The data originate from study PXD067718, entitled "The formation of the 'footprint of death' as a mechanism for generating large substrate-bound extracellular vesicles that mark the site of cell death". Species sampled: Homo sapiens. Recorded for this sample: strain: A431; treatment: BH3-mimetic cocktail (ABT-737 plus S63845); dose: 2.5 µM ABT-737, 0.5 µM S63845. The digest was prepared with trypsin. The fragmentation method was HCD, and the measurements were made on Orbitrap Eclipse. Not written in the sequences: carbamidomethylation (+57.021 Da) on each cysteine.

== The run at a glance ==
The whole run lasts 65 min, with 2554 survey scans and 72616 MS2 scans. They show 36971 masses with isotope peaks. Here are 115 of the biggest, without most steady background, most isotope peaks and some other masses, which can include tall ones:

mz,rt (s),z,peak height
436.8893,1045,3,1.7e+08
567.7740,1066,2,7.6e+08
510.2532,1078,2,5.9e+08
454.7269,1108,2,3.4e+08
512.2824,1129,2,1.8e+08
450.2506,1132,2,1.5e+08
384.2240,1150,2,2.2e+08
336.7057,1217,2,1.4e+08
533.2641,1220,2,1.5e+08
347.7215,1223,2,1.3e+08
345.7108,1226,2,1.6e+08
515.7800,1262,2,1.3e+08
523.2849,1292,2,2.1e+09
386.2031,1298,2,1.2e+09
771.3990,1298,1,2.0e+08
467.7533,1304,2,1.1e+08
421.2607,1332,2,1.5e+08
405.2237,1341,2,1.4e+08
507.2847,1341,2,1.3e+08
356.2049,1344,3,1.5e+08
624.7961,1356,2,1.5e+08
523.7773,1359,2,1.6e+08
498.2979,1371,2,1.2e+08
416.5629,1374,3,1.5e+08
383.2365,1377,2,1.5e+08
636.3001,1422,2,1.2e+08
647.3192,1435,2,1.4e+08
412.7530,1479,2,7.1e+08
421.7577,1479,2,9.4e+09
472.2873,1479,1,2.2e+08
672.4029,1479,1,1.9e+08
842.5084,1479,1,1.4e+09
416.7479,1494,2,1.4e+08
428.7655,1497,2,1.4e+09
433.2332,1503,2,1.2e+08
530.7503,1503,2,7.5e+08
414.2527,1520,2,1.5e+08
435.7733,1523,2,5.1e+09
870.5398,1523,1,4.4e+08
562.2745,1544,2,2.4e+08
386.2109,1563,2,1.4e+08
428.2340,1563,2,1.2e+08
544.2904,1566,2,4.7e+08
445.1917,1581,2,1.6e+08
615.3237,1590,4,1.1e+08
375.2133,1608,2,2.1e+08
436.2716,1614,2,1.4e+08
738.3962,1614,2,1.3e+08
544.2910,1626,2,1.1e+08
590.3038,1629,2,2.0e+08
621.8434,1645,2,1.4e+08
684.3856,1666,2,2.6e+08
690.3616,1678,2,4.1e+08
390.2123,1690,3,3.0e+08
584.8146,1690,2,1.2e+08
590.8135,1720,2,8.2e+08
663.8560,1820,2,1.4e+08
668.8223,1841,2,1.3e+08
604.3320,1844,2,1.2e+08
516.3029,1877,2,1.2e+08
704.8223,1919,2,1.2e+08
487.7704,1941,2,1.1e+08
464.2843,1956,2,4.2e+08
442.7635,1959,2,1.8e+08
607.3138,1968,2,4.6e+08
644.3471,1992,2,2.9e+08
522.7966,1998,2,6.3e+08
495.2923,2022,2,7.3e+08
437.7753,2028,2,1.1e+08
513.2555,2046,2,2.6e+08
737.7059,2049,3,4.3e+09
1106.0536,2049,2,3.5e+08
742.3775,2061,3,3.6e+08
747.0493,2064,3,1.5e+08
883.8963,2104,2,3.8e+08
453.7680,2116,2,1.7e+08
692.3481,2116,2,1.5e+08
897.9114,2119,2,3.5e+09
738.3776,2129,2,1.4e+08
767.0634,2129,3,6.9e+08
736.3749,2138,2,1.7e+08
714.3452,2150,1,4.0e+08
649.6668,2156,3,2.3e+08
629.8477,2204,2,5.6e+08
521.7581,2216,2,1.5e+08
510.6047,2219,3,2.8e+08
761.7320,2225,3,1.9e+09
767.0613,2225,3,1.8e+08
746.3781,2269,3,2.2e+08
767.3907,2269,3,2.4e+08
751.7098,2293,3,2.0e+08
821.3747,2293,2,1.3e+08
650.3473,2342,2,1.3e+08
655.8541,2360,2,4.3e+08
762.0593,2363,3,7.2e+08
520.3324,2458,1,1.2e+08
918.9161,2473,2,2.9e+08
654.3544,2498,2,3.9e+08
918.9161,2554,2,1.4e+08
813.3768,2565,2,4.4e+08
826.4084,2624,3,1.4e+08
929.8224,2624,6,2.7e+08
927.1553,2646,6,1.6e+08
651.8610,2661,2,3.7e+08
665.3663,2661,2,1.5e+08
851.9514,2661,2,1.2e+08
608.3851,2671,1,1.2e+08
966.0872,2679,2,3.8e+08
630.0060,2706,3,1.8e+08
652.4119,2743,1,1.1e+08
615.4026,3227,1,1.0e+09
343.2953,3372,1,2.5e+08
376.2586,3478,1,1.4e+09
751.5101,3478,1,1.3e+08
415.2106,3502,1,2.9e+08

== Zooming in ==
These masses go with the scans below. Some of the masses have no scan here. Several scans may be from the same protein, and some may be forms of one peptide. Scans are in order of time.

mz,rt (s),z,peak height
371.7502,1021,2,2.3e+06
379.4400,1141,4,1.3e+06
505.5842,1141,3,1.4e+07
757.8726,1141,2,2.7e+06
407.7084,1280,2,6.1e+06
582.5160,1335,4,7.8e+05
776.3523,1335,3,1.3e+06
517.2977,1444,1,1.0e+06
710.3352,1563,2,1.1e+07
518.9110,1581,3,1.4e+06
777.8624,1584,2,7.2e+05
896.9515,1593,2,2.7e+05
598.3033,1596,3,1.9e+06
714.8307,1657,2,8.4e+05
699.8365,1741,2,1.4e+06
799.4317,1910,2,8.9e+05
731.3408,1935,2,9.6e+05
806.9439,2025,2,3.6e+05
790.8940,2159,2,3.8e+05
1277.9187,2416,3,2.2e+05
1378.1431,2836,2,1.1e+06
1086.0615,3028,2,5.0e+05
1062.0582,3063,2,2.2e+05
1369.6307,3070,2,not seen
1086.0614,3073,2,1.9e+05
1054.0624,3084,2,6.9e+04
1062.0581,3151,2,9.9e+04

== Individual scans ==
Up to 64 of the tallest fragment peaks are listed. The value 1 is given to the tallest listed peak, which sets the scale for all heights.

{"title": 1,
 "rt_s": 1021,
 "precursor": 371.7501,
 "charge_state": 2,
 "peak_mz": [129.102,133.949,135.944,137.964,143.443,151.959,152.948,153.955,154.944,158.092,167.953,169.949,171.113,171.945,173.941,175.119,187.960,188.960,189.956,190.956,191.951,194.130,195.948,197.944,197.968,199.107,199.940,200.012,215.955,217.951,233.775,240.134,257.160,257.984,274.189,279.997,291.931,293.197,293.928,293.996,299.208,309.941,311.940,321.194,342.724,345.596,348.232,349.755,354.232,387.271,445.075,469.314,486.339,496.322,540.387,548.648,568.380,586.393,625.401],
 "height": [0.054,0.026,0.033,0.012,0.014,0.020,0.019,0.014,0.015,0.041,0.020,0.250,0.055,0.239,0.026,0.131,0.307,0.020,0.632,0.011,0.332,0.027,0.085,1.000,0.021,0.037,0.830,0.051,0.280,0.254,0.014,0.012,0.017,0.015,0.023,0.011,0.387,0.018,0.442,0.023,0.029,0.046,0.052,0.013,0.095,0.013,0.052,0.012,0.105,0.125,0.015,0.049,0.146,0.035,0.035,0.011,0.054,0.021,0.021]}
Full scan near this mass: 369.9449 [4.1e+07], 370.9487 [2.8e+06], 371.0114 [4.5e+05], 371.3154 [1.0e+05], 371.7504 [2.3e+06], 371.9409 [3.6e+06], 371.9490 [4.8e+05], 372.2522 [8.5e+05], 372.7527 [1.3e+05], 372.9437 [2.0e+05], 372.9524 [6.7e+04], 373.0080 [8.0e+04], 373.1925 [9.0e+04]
Proposed sequence: GIKGLVR (90%)
Source protein: Inactive carboxypeptidase-like protein X2 (CPXM2, Q8N436)
Annotation:
| m/z | ion |
|---|---|
| 175.119 | y1 |
| 274.189 | y2 |
| 387.271 | y3 |
| 171.113 | b2 |
| 299.208 | b3 |
| 469.314 | b5 |
| 568.380 | b6 |
| 158.092 | y1-NH3 |
| 257.160 | y2-NH3 |
| 540.387 | a6 |

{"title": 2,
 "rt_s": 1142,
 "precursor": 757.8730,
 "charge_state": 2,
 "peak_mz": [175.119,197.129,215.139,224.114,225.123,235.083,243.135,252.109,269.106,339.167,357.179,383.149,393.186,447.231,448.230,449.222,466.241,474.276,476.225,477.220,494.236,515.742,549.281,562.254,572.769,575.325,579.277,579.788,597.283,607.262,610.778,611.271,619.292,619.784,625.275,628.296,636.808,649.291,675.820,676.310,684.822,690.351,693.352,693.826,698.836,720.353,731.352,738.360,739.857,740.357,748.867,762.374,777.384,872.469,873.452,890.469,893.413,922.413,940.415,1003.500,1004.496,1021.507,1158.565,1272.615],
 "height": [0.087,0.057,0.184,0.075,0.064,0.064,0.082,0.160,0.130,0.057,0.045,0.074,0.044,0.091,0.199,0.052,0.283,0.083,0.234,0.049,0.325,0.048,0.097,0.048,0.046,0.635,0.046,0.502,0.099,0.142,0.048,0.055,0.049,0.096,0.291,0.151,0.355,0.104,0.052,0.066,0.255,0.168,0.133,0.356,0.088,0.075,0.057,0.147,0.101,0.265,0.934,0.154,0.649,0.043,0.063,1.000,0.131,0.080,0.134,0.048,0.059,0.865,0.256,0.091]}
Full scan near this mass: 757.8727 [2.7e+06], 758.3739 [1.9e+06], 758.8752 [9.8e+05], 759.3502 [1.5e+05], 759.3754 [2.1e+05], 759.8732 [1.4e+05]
Proposed sequence: ELNHMLSDTGNRK (99%)
Source protein: Protein S100-A16 (S100A16, Q96FQ6)
Annotation:
| m/z | ion |
|---|---|
| 474.276 | y4 |
| 575.325 | y5 |
| 690.351 | y6 |
| 777.384 | y7 |
| 890.469 | y8 |
| 1021.507 | y9 |
| 1158.565 | y10 |
| 579.788 | y10²⁺ |
| 1272.615 | y11 |
| 636.808 | y11²⁺ |
| 693.352 | y12²⁺ |
| 243.135 | b2 |
| 357.179 | b3 |
| 494.236 | b4 |
| 625.275 | b5 |
| 738.360 | b6 |
| 940.415 | b8 |
| 684.822 | b12²⁺ |
| 873.452 | y8-NH3 |
| 1003.500 | y9-H2O |
| 628.296 | y11-NH3²⁺ |
| 225.123 | b2-H2O |
| 339.167 | b3-H2O |
| 476.225 | b4-H2O |
| 607.262 | b5-H2O |
| 720.353 | b6-H2O |
| 922.413 | b8-H2O |
| 675.820 | b12-H2O²⁺ |
| 676.310 | b12-NH3²⁺ |
| 215.139 | a2 |
| 466.241 | a4 |
| 597.283 | a5 |
| 748.867 | precursor-H2O²⁺ |
| 224.114 | internal NH-CO |
| 252.109 | internal NH |
| 269.106 | internal HM |
| 383.149 | internal NHM |
| 1004.496 | y9-H2O 13C |

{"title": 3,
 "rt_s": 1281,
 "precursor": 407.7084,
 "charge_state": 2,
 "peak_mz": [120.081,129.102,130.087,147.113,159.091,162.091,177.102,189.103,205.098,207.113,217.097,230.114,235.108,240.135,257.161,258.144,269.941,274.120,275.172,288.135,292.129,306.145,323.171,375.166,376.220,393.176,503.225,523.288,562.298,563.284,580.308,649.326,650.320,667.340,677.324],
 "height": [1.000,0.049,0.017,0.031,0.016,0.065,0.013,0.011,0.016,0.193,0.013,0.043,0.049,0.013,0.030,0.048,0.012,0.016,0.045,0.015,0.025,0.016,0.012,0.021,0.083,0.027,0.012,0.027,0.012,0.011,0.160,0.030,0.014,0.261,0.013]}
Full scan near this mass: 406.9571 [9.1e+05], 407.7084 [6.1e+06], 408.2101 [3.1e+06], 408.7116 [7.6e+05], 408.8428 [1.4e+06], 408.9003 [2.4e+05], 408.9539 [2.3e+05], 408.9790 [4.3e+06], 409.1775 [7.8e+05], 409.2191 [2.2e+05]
Proposed sequence: FSGFTQK (99%)
Source protein: Cytochrome c oxidase subunit 7A2-like, mitochondrial (COX7A2L, O14548)
Annotation:
| m/z | ion |
|---|---|
| 147.113 | y1 |
| 275.172 | y2 |
| 376.220 | y3 |
| 523.288 | y4 |
| 580.308 | y5 |
| 667.340 | y6 |
| 235.108 | b2 |
| 292.129 | b3 |
| 129.102 | y1-H2O |
| 130.087 | y1-NH3 |
| 257.161 | y2-H2O |
| 258.144 | y2-NH3 |
| 562.298 | y5-H2O |
| 563.284 | y5-NH3 |
| 649.326 | y6-H2O |
| 650.320 | y6-NH3 |
| 217.097 | b2-H2O |
| 274.120 | b3-H2O |
| 207.113 | a2 |
| 177.102 | internal GF-CO |
| 205.098 | internal GF |
| 230.114 | internal TQ |
| 288.135 | internal GFT-H2O |
| 306.145 | internal GFT |
| 393.176 | internal SGFT |
| 120.081 | immonium F |

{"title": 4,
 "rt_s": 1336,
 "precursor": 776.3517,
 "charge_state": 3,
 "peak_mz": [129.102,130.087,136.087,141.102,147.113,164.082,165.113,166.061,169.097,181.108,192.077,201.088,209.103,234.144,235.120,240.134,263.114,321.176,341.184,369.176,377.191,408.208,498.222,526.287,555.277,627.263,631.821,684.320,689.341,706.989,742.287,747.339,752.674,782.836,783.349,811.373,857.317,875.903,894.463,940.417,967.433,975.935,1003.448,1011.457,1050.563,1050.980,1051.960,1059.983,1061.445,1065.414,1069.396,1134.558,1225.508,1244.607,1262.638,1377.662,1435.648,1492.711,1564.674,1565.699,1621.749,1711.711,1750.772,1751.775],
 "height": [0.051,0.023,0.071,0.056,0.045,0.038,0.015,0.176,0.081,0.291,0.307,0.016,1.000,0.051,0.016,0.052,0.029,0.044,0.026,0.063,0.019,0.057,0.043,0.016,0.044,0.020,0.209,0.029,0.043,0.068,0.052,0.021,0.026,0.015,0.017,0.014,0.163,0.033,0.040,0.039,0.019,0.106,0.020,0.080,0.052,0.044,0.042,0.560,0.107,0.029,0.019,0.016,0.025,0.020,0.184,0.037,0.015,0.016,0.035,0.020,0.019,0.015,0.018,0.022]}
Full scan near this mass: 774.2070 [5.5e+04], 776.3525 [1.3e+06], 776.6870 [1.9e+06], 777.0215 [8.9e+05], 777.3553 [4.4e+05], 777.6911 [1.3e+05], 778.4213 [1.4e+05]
Proposed sequence: AHPAAEEEDDPDRPIEFSSSK (99%)
Source protein: Ubiquinol-cytochrome c reductase complex assembly factor 4 (UQCC4, Q4G0I0)
Annotation:
| m/z | ion |
|---|---|
| 147.113 | y1 |
| 234.144 | y2 |
| 321.176 | y3 |
| 408.208 | y4 |
| 555.277 | y5 |
| 684.320 | y6 |
| 894.463 | y8 |
| 1050.563 | y9 |
| 1262.638 | y11 |
| 631.821 | y11²⁺ |
| 1377.662 | y12 |
| 689.341 | y12²⁺ |
| 1492.711 | y13 |
| 1621.749 | y14 |
| 811.373 | y14²⁺ |
| 1750.772 | y15 |
| 875.903 | y15²⁺ |
| 940.417 | y16²⁺ |
| 975.935 | y17²⁺ |
| 1011.457 | y18²⁺ |
| 1059.983 | y19²⁺ |
| 706.989 | y19³⁺ |
| 752.674 | y20³⁺ |
| 209.103 | b2 |
| 377.191 | b4 |
| 1065.414 | b10 |
| 129.102 | y1-H2O |
| 130.087 | y1-NH3 |
| 1244.607 | y11-H2O |
| 967.433 | y17-NH3²⁺ |
| 1050.980 | y19-H2O²⁺ |
| 181.108 | a2 |
| 141.102 | internal PA-CO |
| 169.097 | internal PA |
| 201.088 | internal AE |
| 235.120 | internal HP |
| 240.134 | internal PAA |
| 369.176 | internal PAAE |
| 498.222 | internal PAAEE |
| 627.263 | internal PAAEEE |
| 1751.775 | y15 13C |

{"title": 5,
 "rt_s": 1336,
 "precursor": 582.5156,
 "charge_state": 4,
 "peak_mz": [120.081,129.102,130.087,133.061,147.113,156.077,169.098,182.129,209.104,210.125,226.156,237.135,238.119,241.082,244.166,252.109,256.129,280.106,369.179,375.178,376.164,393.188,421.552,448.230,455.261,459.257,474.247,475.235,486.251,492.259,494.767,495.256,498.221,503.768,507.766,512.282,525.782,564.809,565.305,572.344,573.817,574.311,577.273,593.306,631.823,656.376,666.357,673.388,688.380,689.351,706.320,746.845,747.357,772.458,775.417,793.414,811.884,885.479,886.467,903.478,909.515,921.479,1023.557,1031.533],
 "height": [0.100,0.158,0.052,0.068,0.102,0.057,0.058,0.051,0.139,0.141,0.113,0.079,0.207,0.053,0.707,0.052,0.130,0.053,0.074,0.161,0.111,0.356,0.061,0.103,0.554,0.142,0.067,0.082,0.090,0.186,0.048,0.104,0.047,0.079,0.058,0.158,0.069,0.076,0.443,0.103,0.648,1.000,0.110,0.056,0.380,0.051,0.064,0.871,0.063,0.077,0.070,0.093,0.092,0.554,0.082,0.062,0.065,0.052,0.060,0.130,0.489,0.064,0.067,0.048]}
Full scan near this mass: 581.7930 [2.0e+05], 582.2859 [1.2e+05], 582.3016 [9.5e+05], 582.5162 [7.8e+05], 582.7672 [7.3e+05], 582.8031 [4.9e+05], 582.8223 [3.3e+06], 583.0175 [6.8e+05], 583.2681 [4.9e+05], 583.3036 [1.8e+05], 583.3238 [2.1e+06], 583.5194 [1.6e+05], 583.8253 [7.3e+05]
The same neutral mass as scan 4, at another charge and at about the same time. Shared peaks include scan 4's b2, y1 and y11²⁺.
Proposed sequence: AHPAAEEEDDPDRPIEFSSSK (90%)
Source protein: Ubiquinol-cytochrome c reductase complex assembly factor 4 (UQCC4, Q4G0I0)
Annotation:
| m/z | ion |
|---|---|
| 147.113 | y1 |
| 525.782 | y9²⁺ |
| 631.823 | y11²⁺ |
| 421.552 | y11³⁺ |
| 746.845 | y13²⁺ |
| 209.104 | b2 |
| 448.230 | b5 |
| 577.273 | b6 |
| 706.320 | b7 |
| 129.102 | y1-H2O |
| 130.087 | y1-NH3 |
| 120.081 | immonium F |

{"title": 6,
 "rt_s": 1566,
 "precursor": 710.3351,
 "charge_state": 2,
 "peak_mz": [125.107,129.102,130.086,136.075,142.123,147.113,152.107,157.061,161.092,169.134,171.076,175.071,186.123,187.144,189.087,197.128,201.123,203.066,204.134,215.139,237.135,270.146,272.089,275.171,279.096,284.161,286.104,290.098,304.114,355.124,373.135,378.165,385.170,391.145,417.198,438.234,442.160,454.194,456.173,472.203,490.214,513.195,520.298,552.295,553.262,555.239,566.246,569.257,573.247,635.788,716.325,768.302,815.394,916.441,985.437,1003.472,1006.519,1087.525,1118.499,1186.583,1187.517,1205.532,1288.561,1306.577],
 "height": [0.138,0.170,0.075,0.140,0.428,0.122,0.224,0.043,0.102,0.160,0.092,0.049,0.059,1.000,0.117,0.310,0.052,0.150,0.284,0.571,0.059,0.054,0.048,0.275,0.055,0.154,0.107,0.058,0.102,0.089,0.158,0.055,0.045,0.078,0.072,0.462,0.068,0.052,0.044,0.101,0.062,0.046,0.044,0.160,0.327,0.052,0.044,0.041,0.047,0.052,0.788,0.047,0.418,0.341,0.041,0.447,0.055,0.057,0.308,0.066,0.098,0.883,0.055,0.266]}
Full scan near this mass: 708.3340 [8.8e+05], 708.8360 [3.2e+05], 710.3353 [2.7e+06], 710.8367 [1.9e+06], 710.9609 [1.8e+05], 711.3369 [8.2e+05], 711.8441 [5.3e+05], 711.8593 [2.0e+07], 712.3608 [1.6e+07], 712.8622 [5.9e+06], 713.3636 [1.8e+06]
Proposed sequence: LTSDSTVYDYAGK (99%)
Source protein: Cytochrome c oxidase subunit 7A2-like, mitochondrial (COX7A2L, O14548)
Annotation:
| m/z | ion |
|---|---|
| 147.113 | y1 |
| 204.134 | y2 |
| 275.171 | y3 |
| 438.234 | y4 |
| 553.262 | y5 |
| 716.325 | y6 |
| 815.394 | y7 |
| 916.441 | y8 |
| 1003.472 | y9 |
| 1118.499 | y10 |
| 1205.532 | y11 |
| 1306.577 | y12 |
| 215.139 | b2 |
| 417.198 | b4 |
| 129.102 | y1-H2O |
| 130.086 | y1-NH3 |
| 186.123 | y2-H2O |
| 1187.517 | y11-H2O |
| 1288.561 | y12-H2O |
| 197.128 | b2-H2O |
| 284.161 | b3-H2O |
| 187.144 | a2 |
| 161.092 | internal TS-CO |
| 171.076 | internal TS-H2O |
| 175.071 | internal SD-CO |
| 189.087 | internal TS |
| 201.123 | internal TV |
| 203.066 | internal SD |
| 272.089 | internal SDS-H2O |
| 279.096 | internal YD |
| 286.104 | internal TSD-H2O |
| 290.098 | internal SDS |
| 304.114 | internal TSD |
| 378.165 | internal VYD |
| 391.145 | internal TSDS |
| 442.160 | internal YDY |
| 513.195 | internal YDYA |
| 136.075 | immonium Y |

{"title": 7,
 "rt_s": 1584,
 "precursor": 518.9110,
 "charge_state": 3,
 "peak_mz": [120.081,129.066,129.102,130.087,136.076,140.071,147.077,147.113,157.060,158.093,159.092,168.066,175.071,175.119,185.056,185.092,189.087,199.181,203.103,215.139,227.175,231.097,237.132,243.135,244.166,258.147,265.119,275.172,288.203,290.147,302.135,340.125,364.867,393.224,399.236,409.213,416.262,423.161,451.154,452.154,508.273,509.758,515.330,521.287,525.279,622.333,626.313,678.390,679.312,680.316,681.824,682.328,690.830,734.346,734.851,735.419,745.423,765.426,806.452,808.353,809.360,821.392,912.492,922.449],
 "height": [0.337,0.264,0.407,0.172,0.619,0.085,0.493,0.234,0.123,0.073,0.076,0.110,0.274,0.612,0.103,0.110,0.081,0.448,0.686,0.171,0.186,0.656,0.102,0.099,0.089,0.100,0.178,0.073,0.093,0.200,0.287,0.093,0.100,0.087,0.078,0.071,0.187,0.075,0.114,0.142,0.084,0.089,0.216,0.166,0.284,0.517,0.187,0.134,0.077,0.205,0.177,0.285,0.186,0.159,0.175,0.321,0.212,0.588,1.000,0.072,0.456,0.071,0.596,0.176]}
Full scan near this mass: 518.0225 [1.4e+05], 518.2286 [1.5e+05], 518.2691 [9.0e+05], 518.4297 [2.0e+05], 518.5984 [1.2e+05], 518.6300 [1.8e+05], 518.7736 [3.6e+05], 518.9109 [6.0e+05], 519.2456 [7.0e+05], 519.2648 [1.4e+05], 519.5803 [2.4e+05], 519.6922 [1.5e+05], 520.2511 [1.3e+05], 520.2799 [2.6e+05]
Proposed sequence: SSESDHFSYVQLR (99%)
Source protein: Calmin (CLMN, Q96JQ2)
Annotation:
| m/z | ion |
|---|---|
| 175.119 | y1 |
| 288.203 | y2 |
| 416.262 | y3 |
| 515.330 | y4 |
| 678.390 | y5 |
| 765.426 | y6 |
| 912.492 | y7 |
| 525.279 | y8²⁺ |
| 626.313 | y10²⁺ |
| 690.830 | y11²⁺ |
| 734.346 | y12²⁺ |
| 175.071 | b2 |
| 158.093 | y1-NH3 |
| 399.236 | y3-NH3 |
| 681.824 | y11-H2O²⁺ |
| 157.060 | b2-H2O |
| 147.077 | a2 |
| 340.125 | internal SDH |
| 120.081 | immonium F |
| 136.076 | immonium Y |
| 682.328 | y11-H2O²⁺ 13C |
| 734.851 | y12²⁺ 13C |

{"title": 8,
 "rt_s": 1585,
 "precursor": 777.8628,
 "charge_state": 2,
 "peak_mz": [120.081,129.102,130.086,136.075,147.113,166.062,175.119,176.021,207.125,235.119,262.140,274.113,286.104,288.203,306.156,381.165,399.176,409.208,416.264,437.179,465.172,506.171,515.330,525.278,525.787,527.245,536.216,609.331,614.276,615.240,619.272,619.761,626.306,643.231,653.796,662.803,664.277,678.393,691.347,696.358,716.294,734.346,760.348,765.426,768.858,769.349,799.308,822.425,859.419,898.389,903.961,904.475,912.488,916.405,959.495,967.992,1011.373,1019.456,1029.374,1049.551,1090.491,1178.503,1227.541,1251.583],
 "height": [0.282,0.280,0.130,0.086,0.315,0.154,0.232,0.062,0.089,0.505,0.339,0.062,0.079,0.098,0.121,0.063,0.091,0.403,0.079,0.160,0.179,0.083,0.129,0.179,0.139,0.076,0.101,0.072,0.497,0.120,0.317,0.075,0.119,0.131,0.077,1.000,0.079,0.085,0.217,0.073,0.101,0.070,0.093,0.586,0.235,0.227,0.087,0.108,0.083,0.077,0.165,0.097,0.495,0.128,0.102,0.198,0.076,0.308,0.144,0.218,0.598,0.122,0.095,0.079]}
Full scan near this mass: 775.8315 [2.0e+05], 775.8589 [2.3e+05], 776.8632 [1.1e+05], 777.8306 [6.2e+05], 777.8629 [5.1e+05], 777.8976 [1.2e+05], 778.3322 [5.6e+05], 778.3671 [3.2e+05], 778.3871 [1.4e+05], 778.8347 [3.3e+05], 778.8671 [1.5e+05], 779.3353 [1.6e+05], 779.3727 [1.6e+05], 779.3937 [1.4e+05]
Same neutral mass as scan 7, in a different charge state and at about the same time. Shared peaks include that scan's y3, y4, y5, y6, y7, y8²⁺, y10²⁺ and y12²⁺.
Proposed sequence: SSESDHFSYVQLR (99%)
Source protein: Calmin (CLMN, Q96JQ2)
Annotation:
| m/z | ion |
|---|---|
| 175.119 | y1 |
| 288.203 | y2 |
| 416.264 | y3 |
| 515.330 | y4 |
| 678.393 | y5 |
| 765.426 | y6 |
| 912.488 | y7 |
| 1049.551 | y8 |
| 525.278 | y8²⁺ |
| 626.306 | y10²⁺ |
| 734.346 | y12²⁺ |
| 506.171 | b5 |
| 643.231 | b6 |
| 286.104 | b3-H2O |
| 615.240 | a6 |
| 768.858 | precursor-H2O²⁺ |
| 769.349 | precursor-NH3²⁺ |
| 120.081 | immonium F |
| 136.075 | immonium Y |
Likely interfering peptide: DDPHACYSTVFDK (2+, m/z 777.83): y1 147.113, y2 262.140, y3 409.208, b4 465.172, y6 696.358, y7 859.419, y9 1090.491, y10 1227.541

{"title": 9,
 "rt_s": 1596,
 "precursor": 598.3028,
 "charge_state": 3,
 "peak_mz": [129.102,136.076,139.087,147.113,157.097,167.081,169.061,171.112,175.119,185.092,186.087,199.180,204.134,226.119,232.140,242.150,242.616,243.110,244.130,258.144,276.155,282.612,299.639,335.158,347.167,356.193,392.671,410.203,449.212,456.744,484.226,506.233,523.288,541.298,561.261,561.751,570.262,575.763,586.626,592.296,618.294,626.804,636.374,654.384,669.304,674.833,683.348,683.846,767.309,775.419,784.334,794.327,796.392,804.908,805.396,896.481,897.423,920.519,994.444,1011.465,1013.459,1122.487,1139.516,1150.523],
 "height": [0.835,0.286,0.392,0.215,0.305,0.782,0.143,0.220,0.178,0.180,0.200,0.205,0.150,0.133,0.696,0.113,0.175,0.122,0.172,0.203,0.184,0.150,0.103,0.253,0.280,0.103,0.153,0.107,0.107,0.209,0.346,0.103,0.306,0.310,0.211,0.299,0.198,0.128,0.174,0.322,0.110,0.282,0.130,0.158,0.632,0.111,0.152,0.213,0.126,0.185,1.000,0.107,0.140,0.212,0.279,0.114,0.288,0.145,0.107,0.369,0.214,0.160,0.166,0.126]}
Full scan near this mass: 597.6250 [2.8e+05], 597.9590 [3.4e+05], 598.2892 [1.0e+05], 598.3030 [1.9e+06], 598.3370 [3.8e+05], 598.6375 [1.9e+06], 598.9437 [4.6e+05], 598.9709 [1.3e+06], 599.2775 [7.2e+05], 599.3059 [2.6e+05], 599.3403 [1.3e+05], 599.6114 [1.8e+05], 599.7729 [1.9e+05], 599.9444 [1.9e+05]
Proposed sequence: (+42.01)-AADKLIQNLDANHDGR (85%); something unlisted (15%)
Source protein: Protein S100-A16 (S100A16, Q96FQ6)
Annotation:
| m/z | ion |
|---|---|
| 175.119 | y1 |
| 232.140 | y2 |
| 347.167 | y3 |
| 484.226 | y4 |
| 242.616 | y4²⁺ |
| 299.639 | y5²⁺ |
| 669.304 | y6 |
| 335.158 | y6²⁺ |
| 784.334 | y7 |
| 392.671 | y7²⁺ |
| 897.423 | y8 |
| 449.212 | y8²⁺ |
| 1011.465 | y9 |
| 506.233 | y9²⁺ |
| 1139.516 | y10 |
| 570.262 | y10²⁺ |
| 626.804 | y11²⁺ |
| 683.348 | y12²⁺ |
| 804.908 | y14²⁺ |
| 185.092 | b2 |
| 541.298 | b5 |
| 654.384 | b6 |
| 896.481 | b8 |
| 767.309 | y7-NH3 |
| 1122.487 | y10-NH3 |
| 561.261 | y10-H2O²⁺ |
| 561.751 | y10-NH3²⁺ |
| 618.294 | y11-NH3²⁺ |
| 674.833 | y12-NH3²⁺ |
| 796.392 | y14-NH3²⁺ |
| 167.081 | b2-H2O |
| 410.203 | b4-H2O |
| 523.288 | b5-H2O |
| 636.374 | b6-H2O |
| 157.097 | a2 |
| 592.296 | precursor-H2O³⁺ |
| 186.087 | internal AN |
| 242.150 | internal IQ |
| 243.110 | internal QN |
| 244.130 | internal DK |
| 356.193 | internal IQN |
| 683.846 | y12²⁺ 13C |

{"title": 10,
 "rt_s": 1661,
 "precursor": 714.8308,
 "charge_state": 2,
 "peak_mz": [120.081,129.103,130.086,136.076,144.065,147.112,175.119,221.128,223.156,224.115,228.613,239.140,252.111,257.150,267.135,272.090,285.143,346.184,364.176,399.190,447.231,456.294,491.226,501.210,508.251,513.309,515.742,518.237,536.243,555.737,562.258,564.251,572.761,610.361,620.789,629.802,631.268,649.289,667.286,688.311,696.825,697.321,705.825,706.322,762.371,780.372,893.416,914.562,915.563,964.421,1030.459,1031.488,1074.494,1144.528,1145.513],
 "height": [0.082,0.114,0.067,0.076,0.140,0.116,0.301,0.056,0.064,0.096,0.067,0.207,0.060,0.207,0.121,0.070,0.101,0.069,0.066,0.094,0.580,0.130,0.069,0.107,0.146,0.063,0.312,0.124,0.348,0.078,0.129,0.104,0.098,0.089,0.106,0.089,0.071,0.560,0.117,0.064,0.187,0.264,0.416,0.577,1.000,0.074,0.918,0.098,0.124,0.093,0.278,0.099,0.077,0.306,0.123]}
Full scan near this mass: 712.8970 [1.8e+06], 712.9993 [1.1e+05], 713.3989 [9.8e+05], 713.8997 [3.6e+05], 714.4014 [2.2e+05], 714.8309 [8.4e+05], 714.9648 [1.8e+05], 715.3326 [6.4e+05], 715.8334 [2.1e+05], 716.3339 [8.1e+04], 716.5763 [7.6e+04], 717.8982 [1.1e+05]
Proposed sequence: (+42.01)-ELNHMLSDTGNR (70%); something unlisted (30%)
Source protein: Protein S100-A16 (S100A16, Q96FQ6), if the peptide is right
Annotation:
| m/z | ion |
|---|---|
| 175.119 | y1 |
| 346.184 | y3 |
| 447.231 | y4 |
| 562.258 | y5 |
| 649.289 | y6 |
| 762.371 | y7 |
| 893.416 | y8 |
| 1030.459 | y9 |
| 515.742 | y9²⁺ |
| 1144.528 | y10 |
| 572.761 | y10²⁺ |
| 285.143 | b2 |
| 399.190 | b3 |
| 536.243 | b4 |
| 667.286 | b5 |
| 780.372 | b6 |
| 564.251 | y10-NH3²⁺ |
| 620.789 | y11-NH3²⁺ |
| 267.135 | b2-H2O |
| 518.237 | b4-H2O |
| 964.421 | b8-H2O |
| 144.065 | a1 |
| 257.150 | a2 |
| 508.251 | a4 |
| 705.825 | precursor-H2O²⁺ |
| 706.322 | precursor-NH3²⁺ |
| 224.115 | internal NH-CO |
| 252.111 | internal NH |

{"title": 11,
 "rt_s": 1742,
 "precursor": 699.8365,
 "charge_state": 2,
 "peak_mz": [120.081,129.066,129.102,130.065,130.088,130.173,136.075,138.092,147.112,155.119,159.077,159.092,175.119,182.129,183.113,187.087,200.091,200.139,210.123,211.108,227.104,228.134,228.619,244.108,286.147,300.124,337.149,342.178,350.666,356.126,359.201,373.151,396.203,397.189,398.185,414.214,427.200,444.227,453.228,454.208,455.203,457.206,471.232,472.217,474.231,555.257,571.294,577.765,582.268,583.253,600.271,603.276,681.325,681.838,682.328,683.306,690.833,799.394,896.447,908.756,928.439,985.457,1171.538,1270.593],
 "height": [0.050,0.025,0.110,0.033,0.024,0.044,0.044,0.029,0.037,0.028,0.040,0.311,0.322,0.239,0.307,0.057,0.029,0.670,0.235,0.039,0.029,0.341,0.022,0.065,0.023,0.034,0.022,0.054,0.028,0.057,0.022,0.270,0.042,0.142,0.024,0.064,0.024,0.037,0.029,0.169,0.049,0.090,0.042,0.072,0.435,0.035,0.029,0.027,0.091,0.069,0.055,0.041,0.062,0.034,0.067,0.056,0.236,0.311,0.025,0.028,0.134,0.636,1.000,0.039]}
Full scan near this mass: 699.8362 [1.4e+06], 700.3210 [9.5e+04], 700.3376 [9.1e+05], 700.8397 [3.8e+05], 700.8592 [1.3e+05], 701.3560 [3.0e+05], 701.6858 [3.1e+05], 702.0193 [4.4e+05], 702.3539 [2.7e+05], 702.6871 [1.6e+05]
Proposed sequence: QVWGEVPEPSDR (99%)
Source protein: Ubiquinol-cytochrome c reductase complex assembly factor 4 (UQCC4, Q4G0I0)
Annotation:
| m/z | ion |
|---|---|
| 175.119 | y1 |
| 474.231 | y4 |
| 603.276 | y5 |
| 350.666 | y6²⁺ |
| 799.394 | y7 |
| 928.439 | y8 |
| 985.457 | y9 |
| 1171.538 | y10 |
| 228.134 | b2 |
| 414.214 | b3 |
| 471.232 | b4 |
| 457.206 | y4-NH3 |
| 683.306 | y6-NH3 |
| 577.765 | y10-NH3²⁺ |
| 210.123 | b2-H2O |
| 211.108 | b2-NH3 |
| 396.203 | b3-H2O |
| 397.189 | b3-NH3 |
| 453.228 | b4-H2O |
| 454.208 | b4-NH3 |
| 582.268 | b5-H2O |
| 583.253 | b5-NH3 |
| 200.139 | a2 |
| 690.833 | precursor-H2O²⁺ |
| 227.104 | internal PE |
| 244.108 | internal WG |
| 373.151 | internal WGE |
| 472.217 | internal VWGE |
| 159.092 | immonium W |

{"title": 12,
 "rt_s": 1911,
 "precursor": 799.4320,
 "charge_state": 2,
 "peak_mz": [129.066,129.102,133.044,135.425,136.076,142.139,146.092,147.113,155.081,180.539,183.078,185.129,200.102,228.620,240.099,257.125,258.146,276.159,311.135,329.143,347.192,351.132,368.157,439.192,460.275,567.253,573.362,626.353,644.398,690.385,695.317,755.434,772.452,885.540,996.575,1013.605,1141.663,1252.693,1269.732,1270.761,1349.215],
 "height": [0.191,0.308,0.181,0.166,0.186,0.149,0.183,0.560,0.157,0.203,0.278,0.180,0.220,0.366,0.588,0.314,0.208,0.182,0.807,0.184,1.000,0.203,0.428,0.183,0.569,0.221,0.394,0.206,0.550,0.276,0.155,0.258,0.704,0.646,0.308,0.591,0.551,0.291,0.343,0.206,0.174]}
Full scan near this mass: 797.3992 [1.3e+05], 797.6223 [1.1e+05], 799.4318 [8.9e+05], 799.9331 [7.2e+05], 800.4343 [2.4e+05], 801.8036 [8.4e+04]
Proposed sequence: EAQQQQLQALIAEK (99%)
Source protein: Intraflagellar transport protein 20 homolog (IFT20, Q8IY31)
Annotation:
| m/z | ion |
|---|---|
| 147.113 | y1 |
| 276.159 | y2 |
| 347.192 | y3 |
| 460.275 | y4 |
| 573.362 | y5 |
| 644.398 | y6 |
| 772.452 | y7 |
| 885.540 | y8 |
| 1013.605 | y9 |
| 1141.663 | y10 |
| 1269.732 | y11 |
| 329.143 | b3 |
| 129.102 | y1-H2O |
| 258.146 | y2-H2O |
| 755.434 | y7-NH3 |
| 996.575 | y9-NH3 |
| 1252.693 | y11-NH3 |
| 626.353 | y11-H2O²⁺ |
| 690.385 | y12-H2O²⁺ |
| 183.078 | b2-H2O |
| 311.135 | b3-H2O |
| 439.192 | b4-H2O |
| 567.253 | b5-H2O |
| 695.317 | b6-H2O |
| 185.129 | internal AL |
| 200.102 | internal AQ |
| 257.125 | internal QQ |

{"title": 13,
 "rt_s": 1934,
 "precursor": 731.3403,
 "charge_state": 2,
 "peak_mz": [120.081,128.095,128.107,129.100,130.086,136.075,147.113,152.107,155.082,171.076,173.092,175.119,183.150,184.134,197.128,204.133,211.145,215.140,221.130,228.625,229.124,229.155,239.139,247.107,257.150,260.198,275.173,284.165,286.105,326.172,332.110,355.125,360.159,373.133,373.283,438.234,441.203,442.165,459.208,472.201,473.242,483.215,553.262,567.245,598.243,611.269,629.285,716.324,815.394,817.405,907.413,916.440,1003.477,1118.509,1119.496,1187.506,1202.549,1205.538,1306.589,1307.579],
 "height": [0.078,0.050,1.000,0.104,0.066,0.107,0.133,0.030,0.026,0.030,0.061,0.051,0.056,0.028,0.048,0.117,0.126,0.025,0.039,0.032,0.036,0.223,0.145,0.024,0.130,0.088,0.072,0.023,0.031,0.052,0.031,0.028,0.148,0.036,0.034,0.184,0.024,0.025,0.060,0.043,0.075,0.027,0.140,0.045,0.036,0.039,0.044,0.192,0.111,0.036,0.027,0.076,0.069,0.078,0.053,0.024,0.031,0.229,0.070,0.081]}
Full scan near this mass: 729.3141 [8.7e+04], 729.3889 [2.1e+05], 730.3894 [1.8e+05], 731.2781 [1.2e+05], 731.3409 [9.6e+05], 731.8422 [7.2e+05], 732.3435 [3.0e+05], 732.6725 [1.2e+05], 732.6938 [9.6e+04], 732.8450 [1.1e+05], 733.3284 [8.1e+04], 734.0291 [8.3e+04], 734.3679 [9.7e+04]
Compared with scan 6, the neutral mass is about 42.01 Da heavier. The peaks in common include that scan's y5, y6, y7, y8, y9, y10, y11 and y12. Moved by the same mass: scan 6's b2 to 257.150, b4 to 459.208.
Proposed sequence: (+42.01)-LTSDSTVYDYAGK (85%); something unlisted (15%)
Source protein: Cytochrome c oxidase subunit 7A2-like, mitochondrial (COX7A2L, O14548)
Annotation:
| m/z | ion |
|---|---|
| 147.113 | y1 |
| 204.133 | y2 |
| 275.173 | y3 |
| 438.234 | y4 |
| 553.262 | y5 |
| 716.324 | y6 |
| 815.394 | y7 |
| 916.440 | y8 |
| 1003.477 | y9 |
| 1118.509 | y10 |
| 1205.538 | y11 |
| 1306.589 | y12 |
| 257.150 | b2 |
| 459.208 | b4 |
| 1187.506 | b10 |
| 130.086 | y1-NH3 |
| 239.139 | b2-H2O |
| 326.172 | b3-H2O |
| 441.203 | b4-H2O |
| 629.285 | b6-H2O |
| 128.107 | a1 |
| 229.155 | a2 |
| 136.075 | immonium Y |

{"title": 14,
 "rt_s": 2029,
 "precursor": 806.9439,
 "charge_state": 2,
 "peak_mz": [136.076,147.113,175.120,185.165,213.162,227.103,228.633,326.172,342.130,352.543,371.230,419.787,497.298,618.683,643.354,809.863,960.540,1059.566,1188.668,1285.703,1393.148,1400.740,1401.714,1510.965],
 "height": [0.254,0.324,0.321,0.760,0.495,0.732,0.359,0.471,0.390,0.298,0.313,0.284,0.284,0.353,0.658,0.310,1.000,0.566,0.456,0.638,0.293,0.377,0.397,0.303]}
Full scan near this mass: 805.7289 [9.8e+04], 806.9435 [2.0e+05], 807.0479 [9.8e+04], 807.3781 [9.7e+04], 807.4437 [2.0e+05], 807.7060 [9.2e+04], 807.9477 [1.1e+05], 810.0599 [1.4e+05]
Proposed sequence: VLDPEVTQQTIELK (90%)
Source protein: Intraflagellar transport protein 20 homolog (IFT20, Q8IY31)
Annotation:
| m/z | ion |
|---|---|
| 147.113 | y1 |
| 960.540 | y8 |
| 1188.668 | y10 |
| 1285.703 | y11 |
| 643.354 | y11²⁺ |
| 1400.740 | y12 |
| 213.162 | b2 |
| 371.230 | y3-H2O |
| 185.165 | a2 |
| 227.103 | internal PE |
| 326.172 | internal LDP |
| 342.130 | internal DPE |

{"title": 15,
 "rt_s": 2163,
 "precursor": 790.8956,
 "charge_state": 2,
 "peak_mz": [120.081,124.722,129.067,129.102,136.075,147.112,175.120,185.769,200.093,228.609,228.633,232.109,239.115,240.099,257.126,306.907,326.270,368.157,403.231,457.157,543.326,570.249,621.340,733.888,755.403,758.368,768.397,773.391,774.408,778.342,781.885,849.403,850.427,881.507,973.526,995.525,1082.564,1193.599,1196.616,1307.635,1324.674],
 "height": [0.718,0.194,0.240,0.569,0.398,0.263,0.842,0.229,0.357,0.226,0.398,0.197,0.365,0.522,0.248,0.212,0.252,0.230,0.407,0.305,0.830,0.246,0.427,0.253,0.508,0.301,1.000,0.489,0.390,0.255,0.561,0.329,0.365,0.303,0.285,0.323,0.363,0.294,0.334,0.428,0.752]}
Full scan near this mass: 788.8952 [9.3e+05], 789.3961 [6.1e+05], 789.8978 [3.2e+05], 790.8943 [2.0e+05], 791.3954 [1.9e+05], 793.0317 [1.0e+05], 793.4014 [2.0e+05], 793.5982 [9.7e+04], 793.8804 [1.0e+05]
Proposed sequence: QQQNSNIFFLADR (99%)
Source protein: ASNSD1 upstream open reading frame protein (ASDURF, L0R819)
Annotation:
| m/z | ion |
|---|---|
| 175.120 | y1 |
| 621.340 | y5 |
| 768.397 | y6 |
| 995.525 | y8 |
| 1082.564 | y9 |
| 1196.616 | y10 |
| 1324.674 | y11 |
| 257.126 | b2 |
| 1307.635 | y11-NH3 |
| 239.115 | b2-H2O |
| 240.099 | b2-NH3 |
| 368.157 | b3-NH3 |
| 781.885 | precursor-H2O²⁺ |
| 120.081 | immonium F |

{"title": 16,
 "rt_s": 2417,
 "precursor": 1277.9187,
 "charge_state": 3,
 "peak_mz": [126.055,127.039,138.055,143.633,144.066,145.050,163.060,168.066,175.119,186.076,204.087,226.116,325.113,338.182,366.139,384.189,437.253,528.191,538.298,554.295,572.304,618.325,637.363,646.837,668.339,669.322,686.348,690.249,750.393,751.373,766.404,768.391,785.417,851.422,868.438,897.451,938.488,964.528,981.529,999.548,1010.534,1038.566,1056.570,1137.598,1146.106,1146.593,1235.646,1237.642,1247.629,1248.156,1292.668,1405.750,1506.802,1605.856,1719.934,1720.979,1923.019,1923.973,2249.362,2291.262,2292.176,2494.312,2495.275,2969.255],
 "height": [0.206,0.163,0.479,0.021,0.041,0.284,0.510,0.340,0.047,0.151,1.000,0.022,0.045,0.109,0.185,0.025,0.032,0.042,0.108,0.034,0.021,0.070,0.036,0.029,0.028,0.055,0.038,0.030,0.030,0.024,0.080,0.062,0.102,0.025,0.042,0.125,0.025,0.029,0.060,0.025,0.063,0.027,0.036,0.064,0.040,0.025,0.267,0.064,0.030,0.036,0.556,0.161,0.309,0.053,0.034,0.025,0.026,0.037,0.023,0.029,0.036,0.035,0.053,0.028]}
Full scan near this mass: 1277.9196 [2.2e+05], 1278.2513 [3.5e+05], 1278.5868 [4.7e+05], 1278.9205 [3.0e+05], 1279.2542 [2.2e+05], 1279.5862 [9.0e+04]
Proposed sequence: unknown

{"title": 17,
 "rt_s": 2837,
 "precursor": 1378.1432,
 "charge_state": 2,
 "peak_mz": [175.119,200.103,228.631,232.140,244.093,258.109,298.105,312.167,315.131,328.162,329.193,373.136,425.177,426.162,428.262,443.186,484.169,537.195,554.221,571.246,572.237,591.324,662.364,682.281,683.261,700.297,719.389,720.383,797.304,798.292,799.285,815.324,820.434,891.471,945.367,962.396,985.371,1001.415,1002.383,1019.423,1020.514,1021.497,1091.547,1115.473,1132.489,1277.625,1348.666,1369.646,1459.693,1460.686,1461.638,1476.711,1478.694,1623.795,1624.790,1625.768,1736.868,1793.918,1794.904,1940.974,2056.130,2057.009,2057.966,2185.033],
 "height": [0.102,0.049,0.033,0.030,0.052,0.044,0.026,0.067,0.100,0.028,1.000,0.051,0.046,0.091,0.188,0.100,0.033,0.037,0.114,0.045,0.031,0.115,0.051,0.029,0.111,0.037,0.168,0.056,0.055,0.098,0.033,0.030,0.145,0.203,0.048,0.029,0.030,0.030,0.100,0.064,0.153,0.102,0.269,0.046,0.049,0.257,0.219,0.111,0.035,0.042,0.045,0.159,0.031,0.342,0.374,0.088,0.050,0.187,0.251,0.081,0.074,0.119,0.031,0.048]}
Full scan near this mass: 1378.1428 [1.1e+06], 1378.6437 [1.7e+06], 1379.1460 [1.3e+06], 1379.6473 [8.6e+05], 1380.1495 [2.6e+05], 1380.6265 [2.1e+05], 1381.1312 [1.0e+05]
Proposed sequence: QDAQQEDFGIFQAWAEATGAYVPGR (99%)
Source protein: Interferon regulatory factor 3 (IRF3, Q14653)
Annotation:
| m/z | ion |
|---|---|
| 175.119 | y1 |
| 232.140 | y2 |
| 329.193 | y3 |
| 428.262 | y4 |
| 591.324 | y5 |
| 662.364 | y6 |
| 719.389 | y7 |
| 820.434 | y8 |
| 891.471 | y9 |
| 1020.514 | y10 |
| 1091.547 | y11 |
| 1277.625 | y12 |
| 1348.666 | y13 |
| 1476.711 | y14 |
| 1623.795 | y15 |
| 1736.868 | y16 |
| 1793.918 | y17 |
| 1940.974 | y18 |
| 2185.033 | y20 |
| 244.093 | b2 |
| 315.131 | b3 |
| 443.186 | b4 |
| 571.246 | b5 |
| 700.297 | b6 |
| 815.324 | b7 |
| 962.396 | b8 |
| 1019.423 | b9 |
| 1132.489 | b10 |
| 312.167 | y3-NH3 |
| 1459.693 | y14-NH3 |
| 298.105 | b3-NH3 |
| 425.177 | b4-H2O |
| 426.162 | b4-NH3 |
| 554.221 | b5-NH3 |
| 682.281 | b6-H2O |
| 683.261 | b6-NH3 |
| 797.304 | b7-H2O |
| 798.292 | b7-NH3 |
| 945.367 | b8-NH3 |
| 1002.383 | b9-NH3 |
| 1115.473 | b10-NH3 |
| 1461.638 | b13-NH3 |
| 1369.646 | precursor-NH3²⁺ |
| 200.103 | internal AQ |
| 258.109 | internal QE |
| 328.162 | internal AQQ |
| 373.136 | internal QED |
| 1460.686 | y14-NH3 13C |
| 1624.790 | y15 13C |

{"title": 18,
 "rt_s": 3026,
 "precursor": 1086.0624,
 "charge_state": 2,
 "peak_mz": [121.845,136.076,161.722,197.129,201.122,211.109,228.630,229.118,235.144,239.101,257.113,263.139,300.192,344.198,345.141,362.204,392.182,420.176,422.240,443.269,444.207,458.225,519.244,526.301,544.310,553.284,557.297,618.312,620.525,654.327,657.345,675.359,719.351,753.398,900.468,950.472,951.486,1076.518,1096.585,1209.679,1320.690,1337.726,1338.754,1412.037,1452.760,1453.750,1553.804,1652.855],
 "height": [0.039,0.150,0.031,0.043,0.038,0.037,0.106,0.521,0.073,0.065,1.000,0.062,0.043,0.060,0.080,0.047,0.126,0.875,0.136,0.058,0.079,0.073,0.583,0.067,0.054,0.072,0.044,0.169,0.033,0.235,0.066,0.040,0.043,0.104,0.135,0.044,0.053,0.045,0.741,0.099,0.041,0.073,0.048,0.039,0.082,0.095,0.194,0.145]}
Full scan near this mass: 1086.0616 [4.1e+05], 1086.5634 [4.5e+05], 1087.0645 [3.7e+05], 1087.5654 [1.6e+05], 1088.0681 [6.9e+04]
Proposed sequence: (+42.01)-DVYVVTDQIPVFVTMFQK (90%)
Source protein: Transmembrane glycoprotein NMB (GPNMB, Q14956)
Annotation:
| m/z | ion |
|---|---|
| 422.240 | y3 |
| 553.284 | y4 |
| 654.327 | y5 |
| 753.398 | y6 |
| 900.468 | y7 |
| 1096.585 | y9 |
| 1209.679 | y10 |
| 1337.726 | y11 |
| 1452.760 | y12 |
| 1553.804 | y13 |
| 1652.855 | y14 |
| 257.113 | b2 |
| 420.176 | b3 |
| 519.244 | b4 |
| 618.312 | b5 |
| 719.351 | b6 |
| 1320.690 | y11-NH3 |
| 239.101 | b2-H2O |
| 229.118 | a2 |
| 392.182 | a3 |
| 197.129 | internal PV |
| 201.122 | internal VT |
| 235.144 | internal VY-CO |
| 263.139 | internal VY |
| 300.192 | internal VVT |
| 344.198 | internal PVF |
| 345.141 | internal TDQ |
| 444.207 | internal VTDQ |
| 458.225 | internal TDQI |
| 544.310 | internal PVFVT |
| 136.076 | immonium Y |

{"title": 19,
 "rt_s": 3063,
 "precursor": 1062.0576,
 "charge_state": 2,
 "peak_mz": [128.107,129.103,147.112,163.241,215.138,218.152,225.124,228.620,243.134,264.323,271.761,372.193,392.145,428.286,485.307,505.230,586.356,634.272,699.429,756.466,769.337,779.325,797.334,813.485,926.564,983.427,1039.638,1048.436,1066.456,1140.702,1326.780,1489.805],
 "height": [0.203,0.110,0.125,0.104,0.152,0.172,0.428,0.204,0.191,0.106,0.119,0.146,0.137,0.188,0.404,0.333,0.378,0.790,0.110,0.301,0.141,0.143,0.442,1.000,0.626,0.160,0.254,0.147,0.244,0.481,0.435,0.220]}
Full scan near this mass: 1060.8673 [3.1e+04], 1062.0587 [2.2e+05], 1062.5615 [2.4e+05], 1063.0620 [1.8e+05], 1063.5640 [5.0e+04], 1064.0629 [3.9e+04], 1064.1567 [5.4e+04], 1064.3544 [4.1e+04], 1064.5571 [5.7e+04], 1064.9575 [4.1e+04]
Proposed sequence: (+42.01)-ISFDEYWTLIGGITGPIAK (90%)
Source protein: Protein S100-A16 (S100A16, Q96FQ6)
Annotation:
| m/z | ion |
|---|---|
| 147.112 | y1 |
| 218.152 | y2 |
| 428.286 | y4 |
| 485.307 | y5 |
| 586.356 | y6 |
| 699.429 | y7 |
| 756.466 | y8 |
| 813.485 | y9 |
| 926.564 | y10 |
| 1039.638 | y11 |
| 1140.702 | y12 |
| 1326.780 | y13 |
| 243.134 | b2 |
| 505.230 | b4 |
| 634.272 | b5 |
| 797.334 | b6 |
| 983.427 | b7 |
| 129.103 | y1-H2O |
| 225.124 | b2-H2O |
| 372.193 | b3-H2O |
| 779.325 | b6-H2O |
| 1066.456 | b8-H2O |
| 128.107 | a1 |
| 215.138 | a2 |
| 769.337 | a6 |
| 392.145 | internal FDE |

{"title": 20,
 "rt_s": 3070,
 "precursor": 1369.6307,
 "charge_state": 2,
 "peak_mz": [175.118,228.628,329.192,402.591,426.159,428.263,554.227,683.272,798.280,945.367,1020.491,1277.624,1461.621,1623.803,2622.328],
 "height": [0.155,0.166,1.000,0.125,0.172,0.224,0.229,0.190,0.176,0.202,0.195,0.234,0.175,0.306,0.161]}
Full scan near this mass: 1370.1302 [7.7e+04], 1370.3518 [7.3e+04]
Relative to scan 17, this peptide measures about 17.03 Da lighter. Shared peaks include scan 17's y1, y3, y4, y12 and y15. Shifted by that mass: scan 17's b4 to 426.159, b5 to 554.227, b6 to 683.272, b7 to 798.280, b8 to 945.367.
Proposed sequence: (-17.03)-QDAQQEDFGIFQAWAEATGAYVPGR (90%)
Source protein: Interferon regulatory factor 3 (IRF3, Q14653)
Annotation:
| m/z | ion |
|---|---|
| 175.118 | y1 |
| 329.192 | y3 |
| 428.263 | y4 |
| 1020.491 | y10 |
| 1277.624 | y12 |
| 1623.803 | y15 |
| 426.159 | b4 |
| 554.227 | b5 |
| 683.272 | b6 |
| 798.280 | b7 |
| 945.367 | b8 |
| 1461.621 | b13 |

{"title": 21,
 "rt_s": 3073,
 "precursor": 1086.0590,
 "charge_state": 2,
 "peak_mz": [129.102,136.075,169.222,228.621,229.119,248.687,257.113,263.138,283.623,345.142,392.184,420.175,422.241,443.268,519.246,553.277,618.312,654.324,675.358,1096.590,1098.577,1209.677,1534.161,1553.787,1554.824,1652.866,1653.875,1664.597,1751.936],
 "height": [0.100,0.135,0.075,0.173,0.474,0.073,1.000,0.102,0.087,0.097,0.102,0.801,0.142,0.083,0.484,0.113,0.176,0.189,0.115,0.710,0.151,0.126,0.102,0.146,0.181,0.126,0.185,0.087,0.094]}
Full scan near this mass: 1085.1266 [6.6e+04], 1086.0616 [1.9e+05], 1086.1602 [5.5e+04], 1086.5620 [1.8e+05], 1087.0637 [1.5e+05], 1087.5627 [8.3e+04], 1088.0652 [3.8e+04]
The same precursor as scan 18. Recurring here: that scan's b5, y3, y4, y5, y9, y10, y13 and y14.
Proposed sequence: (+42.01)-DVYVVTDQIPVFVTMFQK (85%); something unlisted (15%)
Source protein: Transmembrane glycoprotein NMB (GPNMB, Q14956)
Annotation:
| m/z | ion |
|---|---|
| 422.241 | y3 |
| 553.277 | y4 |
| 654.324 | y5 |
| 1096.590 | y9 |
| 1209.677 | y10 |
| 1553.787 | y13 |
| 1652.866 | y14 |
| 1751.936 | y15 |
| 257.113 | b2 |
| 420.175 | b3 |
| 519.246 | b4 |
| 618.312 | b5 |
| 129.102 | y1-H2O |
| 229.119 | a2 |
| 392.184 | a3 |
| 263.138 | internal VY |
| 345.142 | internal TDQ |
| 136.075 | immonium Y |
| 1653.875 | y14 13C |

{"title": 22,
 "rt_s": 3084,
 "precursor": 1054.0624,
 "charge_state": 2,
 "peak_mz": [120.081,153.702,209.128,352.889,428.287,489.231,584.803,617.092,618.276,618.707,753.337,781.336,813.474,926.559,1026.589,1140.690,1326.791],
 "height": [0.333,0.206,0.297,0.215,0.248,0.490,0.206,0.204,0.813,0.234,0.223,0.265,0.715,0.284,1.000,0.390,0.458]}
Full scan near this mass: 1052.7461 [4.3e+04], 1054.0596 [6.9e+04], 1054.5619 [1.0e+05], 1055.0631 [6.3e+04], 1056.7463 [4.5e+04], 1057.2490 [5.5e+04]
Proposed sequence: (+26.02)-ISFDEYWTLIGGITGPIAK (40%); something unlisted (60%)
Source protein: Protein S100-A16 (S100A16, Q96FQ6), if the peptide is right
Annotation:
| m/z | ion |
|---|---|
| 428.287 | y4 |
| 813.474 | y9 |
| 926.559 | y10 |
| 1140.690 | y12 |
| 1326.791 | y13 |
| 489.231 | b4 |
| 618.276 | b5 |
| 781.336 | b6 |
| 209.128 | b2-H2O |
| 753.337 | a6 |
| 120.081 | immonium F |

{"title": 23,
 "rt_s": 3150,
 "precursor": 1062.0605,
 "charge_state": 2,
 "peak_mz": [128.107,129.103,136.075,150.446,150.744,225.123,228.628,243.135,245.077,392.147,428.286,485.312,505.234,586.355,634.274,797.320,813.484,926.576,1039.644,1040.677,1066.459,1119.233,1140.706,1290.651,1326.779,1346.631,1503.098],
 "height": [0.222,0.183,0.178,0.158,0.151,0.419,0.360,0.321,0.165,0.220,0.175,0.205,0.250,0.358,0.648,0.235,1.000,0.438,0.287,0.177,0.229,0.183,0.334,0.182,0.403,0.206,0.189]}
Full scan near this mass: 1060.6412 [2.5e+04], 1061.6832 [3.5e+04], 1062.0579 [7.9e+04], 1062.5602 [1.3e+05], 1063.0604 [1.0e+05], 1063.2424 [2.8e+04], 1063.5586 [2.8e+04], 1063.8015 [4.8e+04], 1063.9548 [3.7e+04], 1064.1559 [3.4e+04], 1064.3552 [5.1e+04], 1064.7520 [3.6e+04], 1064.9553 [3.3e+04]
Same precursor as scan 19. The peaks in common include that scan's y4, y5, y6, y9, y10, y11, y12 and y13.
Proposed sequence: (+42.01)-ISFDEYWTLIGGITGPIAK (90%)
Source protein: Protein S100-A16 (S100A16, Q96FQ6)
Annotation:
| m/z | ion |
|---|---|
| 428.286 | y4 |
| 485.312 | y5 |
| 586.355 | y6 |
| 813.484 | y9 |
| 926.576 | y10 |
| 1039.644 | y11 |
| 1140.706 | y12 |
| 1326.779 | y13 |
| 243.135 | b2 |
| 505.234 | b4 |
| 634.274 | b5 |
| 797.320 | b6 |
| 129.103 | y1-H2O |
| 225.123 | b2-H2O |
| 1066.459 | b8-H2O |
| 128.107 | a1 |
| 245.077 | internal DE |
| 392.147 | internal FDE |
| 136.075 | immonium Y |

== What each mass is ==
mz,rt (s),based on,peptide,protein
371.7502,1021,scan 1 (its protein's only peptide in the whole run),GIKGLVR,CPXM2 (rests on one peptide)
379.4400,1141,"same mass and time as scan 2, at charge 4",ELNHMLSDTGNRK,S100A16
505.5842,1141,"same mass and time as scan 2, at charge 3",ELNHMLSDTGNRK,S100A16
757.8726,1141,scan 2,ELNHMLSDTGNRK,S100A16
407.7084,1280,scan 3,FSGFTQK,COX7A2L
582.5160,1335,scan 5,AHPAAEEEDDPDRPIEFSSSK,UQCC4
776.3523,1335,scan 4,AHPAAEEEDDPDRPIEFSSSK,UQCC4
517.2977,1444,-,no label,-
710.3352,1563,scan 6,LTSDSTVYDYAGK,COX7A2L
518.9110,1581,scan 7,SSESDHFSYVQLR,CLMN
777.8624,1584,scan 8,SSESDHFSYVQLR,CLMN
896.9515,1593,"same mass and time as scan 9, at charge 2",(+42.01)-AADKLIQNLDANHDGR,S100A16
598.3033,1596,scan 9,(+42.01)-AADKLIQNLDANHDGR,S100A16
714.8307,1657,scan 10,(+42.01)-ELNHMLSDTGNR (uncertain),"S100A16, if the peptide is right"
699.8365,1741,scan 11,QVWGEVPEPSDR,UQCC4
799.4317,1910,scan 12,EAQQQQLQALIAEK,IFT20
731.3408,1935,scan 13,(+42.01)-LTSDSTVYDYAGK,COX7A2L
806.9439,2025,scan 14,VLDPEVTQQTIELK,IFT20
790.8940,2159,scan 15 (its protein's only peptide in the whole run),QQQNSNIFFLADR,ASDURF (rests on one peptide)
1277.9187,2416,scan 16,no label,-
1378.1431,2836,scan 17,QDAQQEDFGIFQAWAEATGAYVPGR,IRF3
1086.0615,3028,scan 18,(+42.01)-DVYVVTDQIPVFVTMFQK,GPNMB
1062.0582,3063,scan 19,(+42.01)-ISFDEYWTLIGGITGPIAK,S100A16
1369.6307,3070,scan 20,(-17.03)-QDAQQEDFGIFQAWAEATGAYVPGR,IRF3
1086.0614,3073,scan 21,(+42.01)-DVYVVTDQIPVFVTMFQK,GPNMB
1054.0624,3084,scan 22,(+26.02)-ISFDEYWTLIGGITGPIAK (only a guess),"S100A16, if the peptide is right"
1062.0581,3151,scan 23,(+42.01)-ISFDEYWTLIGGITGPIAK,S100A16

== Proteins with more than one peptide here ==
- Scans 2, 9, 19 and 23: 3 peptides of Protein S100-A16 (S100A16, Q96FQ6). These scans cover residues 45-92 of its 103 residues. Scans 10 and 22 may belong here too.
- Scans 3, 6 and 13: 2 peptides of Cytochrome c oxidase subunit 7A2-like, mitochondrial (COX7A2L, O14548). These scans cover residues 5-11 and 45-57 of its 114 residues.
- Scans 4, 5 and 11: 2 peptides of Ubiquinol-cytochrome c reductase complex assembly factor 4 (UQCC4, Q4G0I0). These scans cover residues 36-56 and 107-118 of its 132 residues.
- Scans 12 and 14: 2 peptides of Intraflagellar transport protein 20 homolog (IFT20, Q8IY31). These scans cover residues 21-34 and 87-100 of its 132 residues.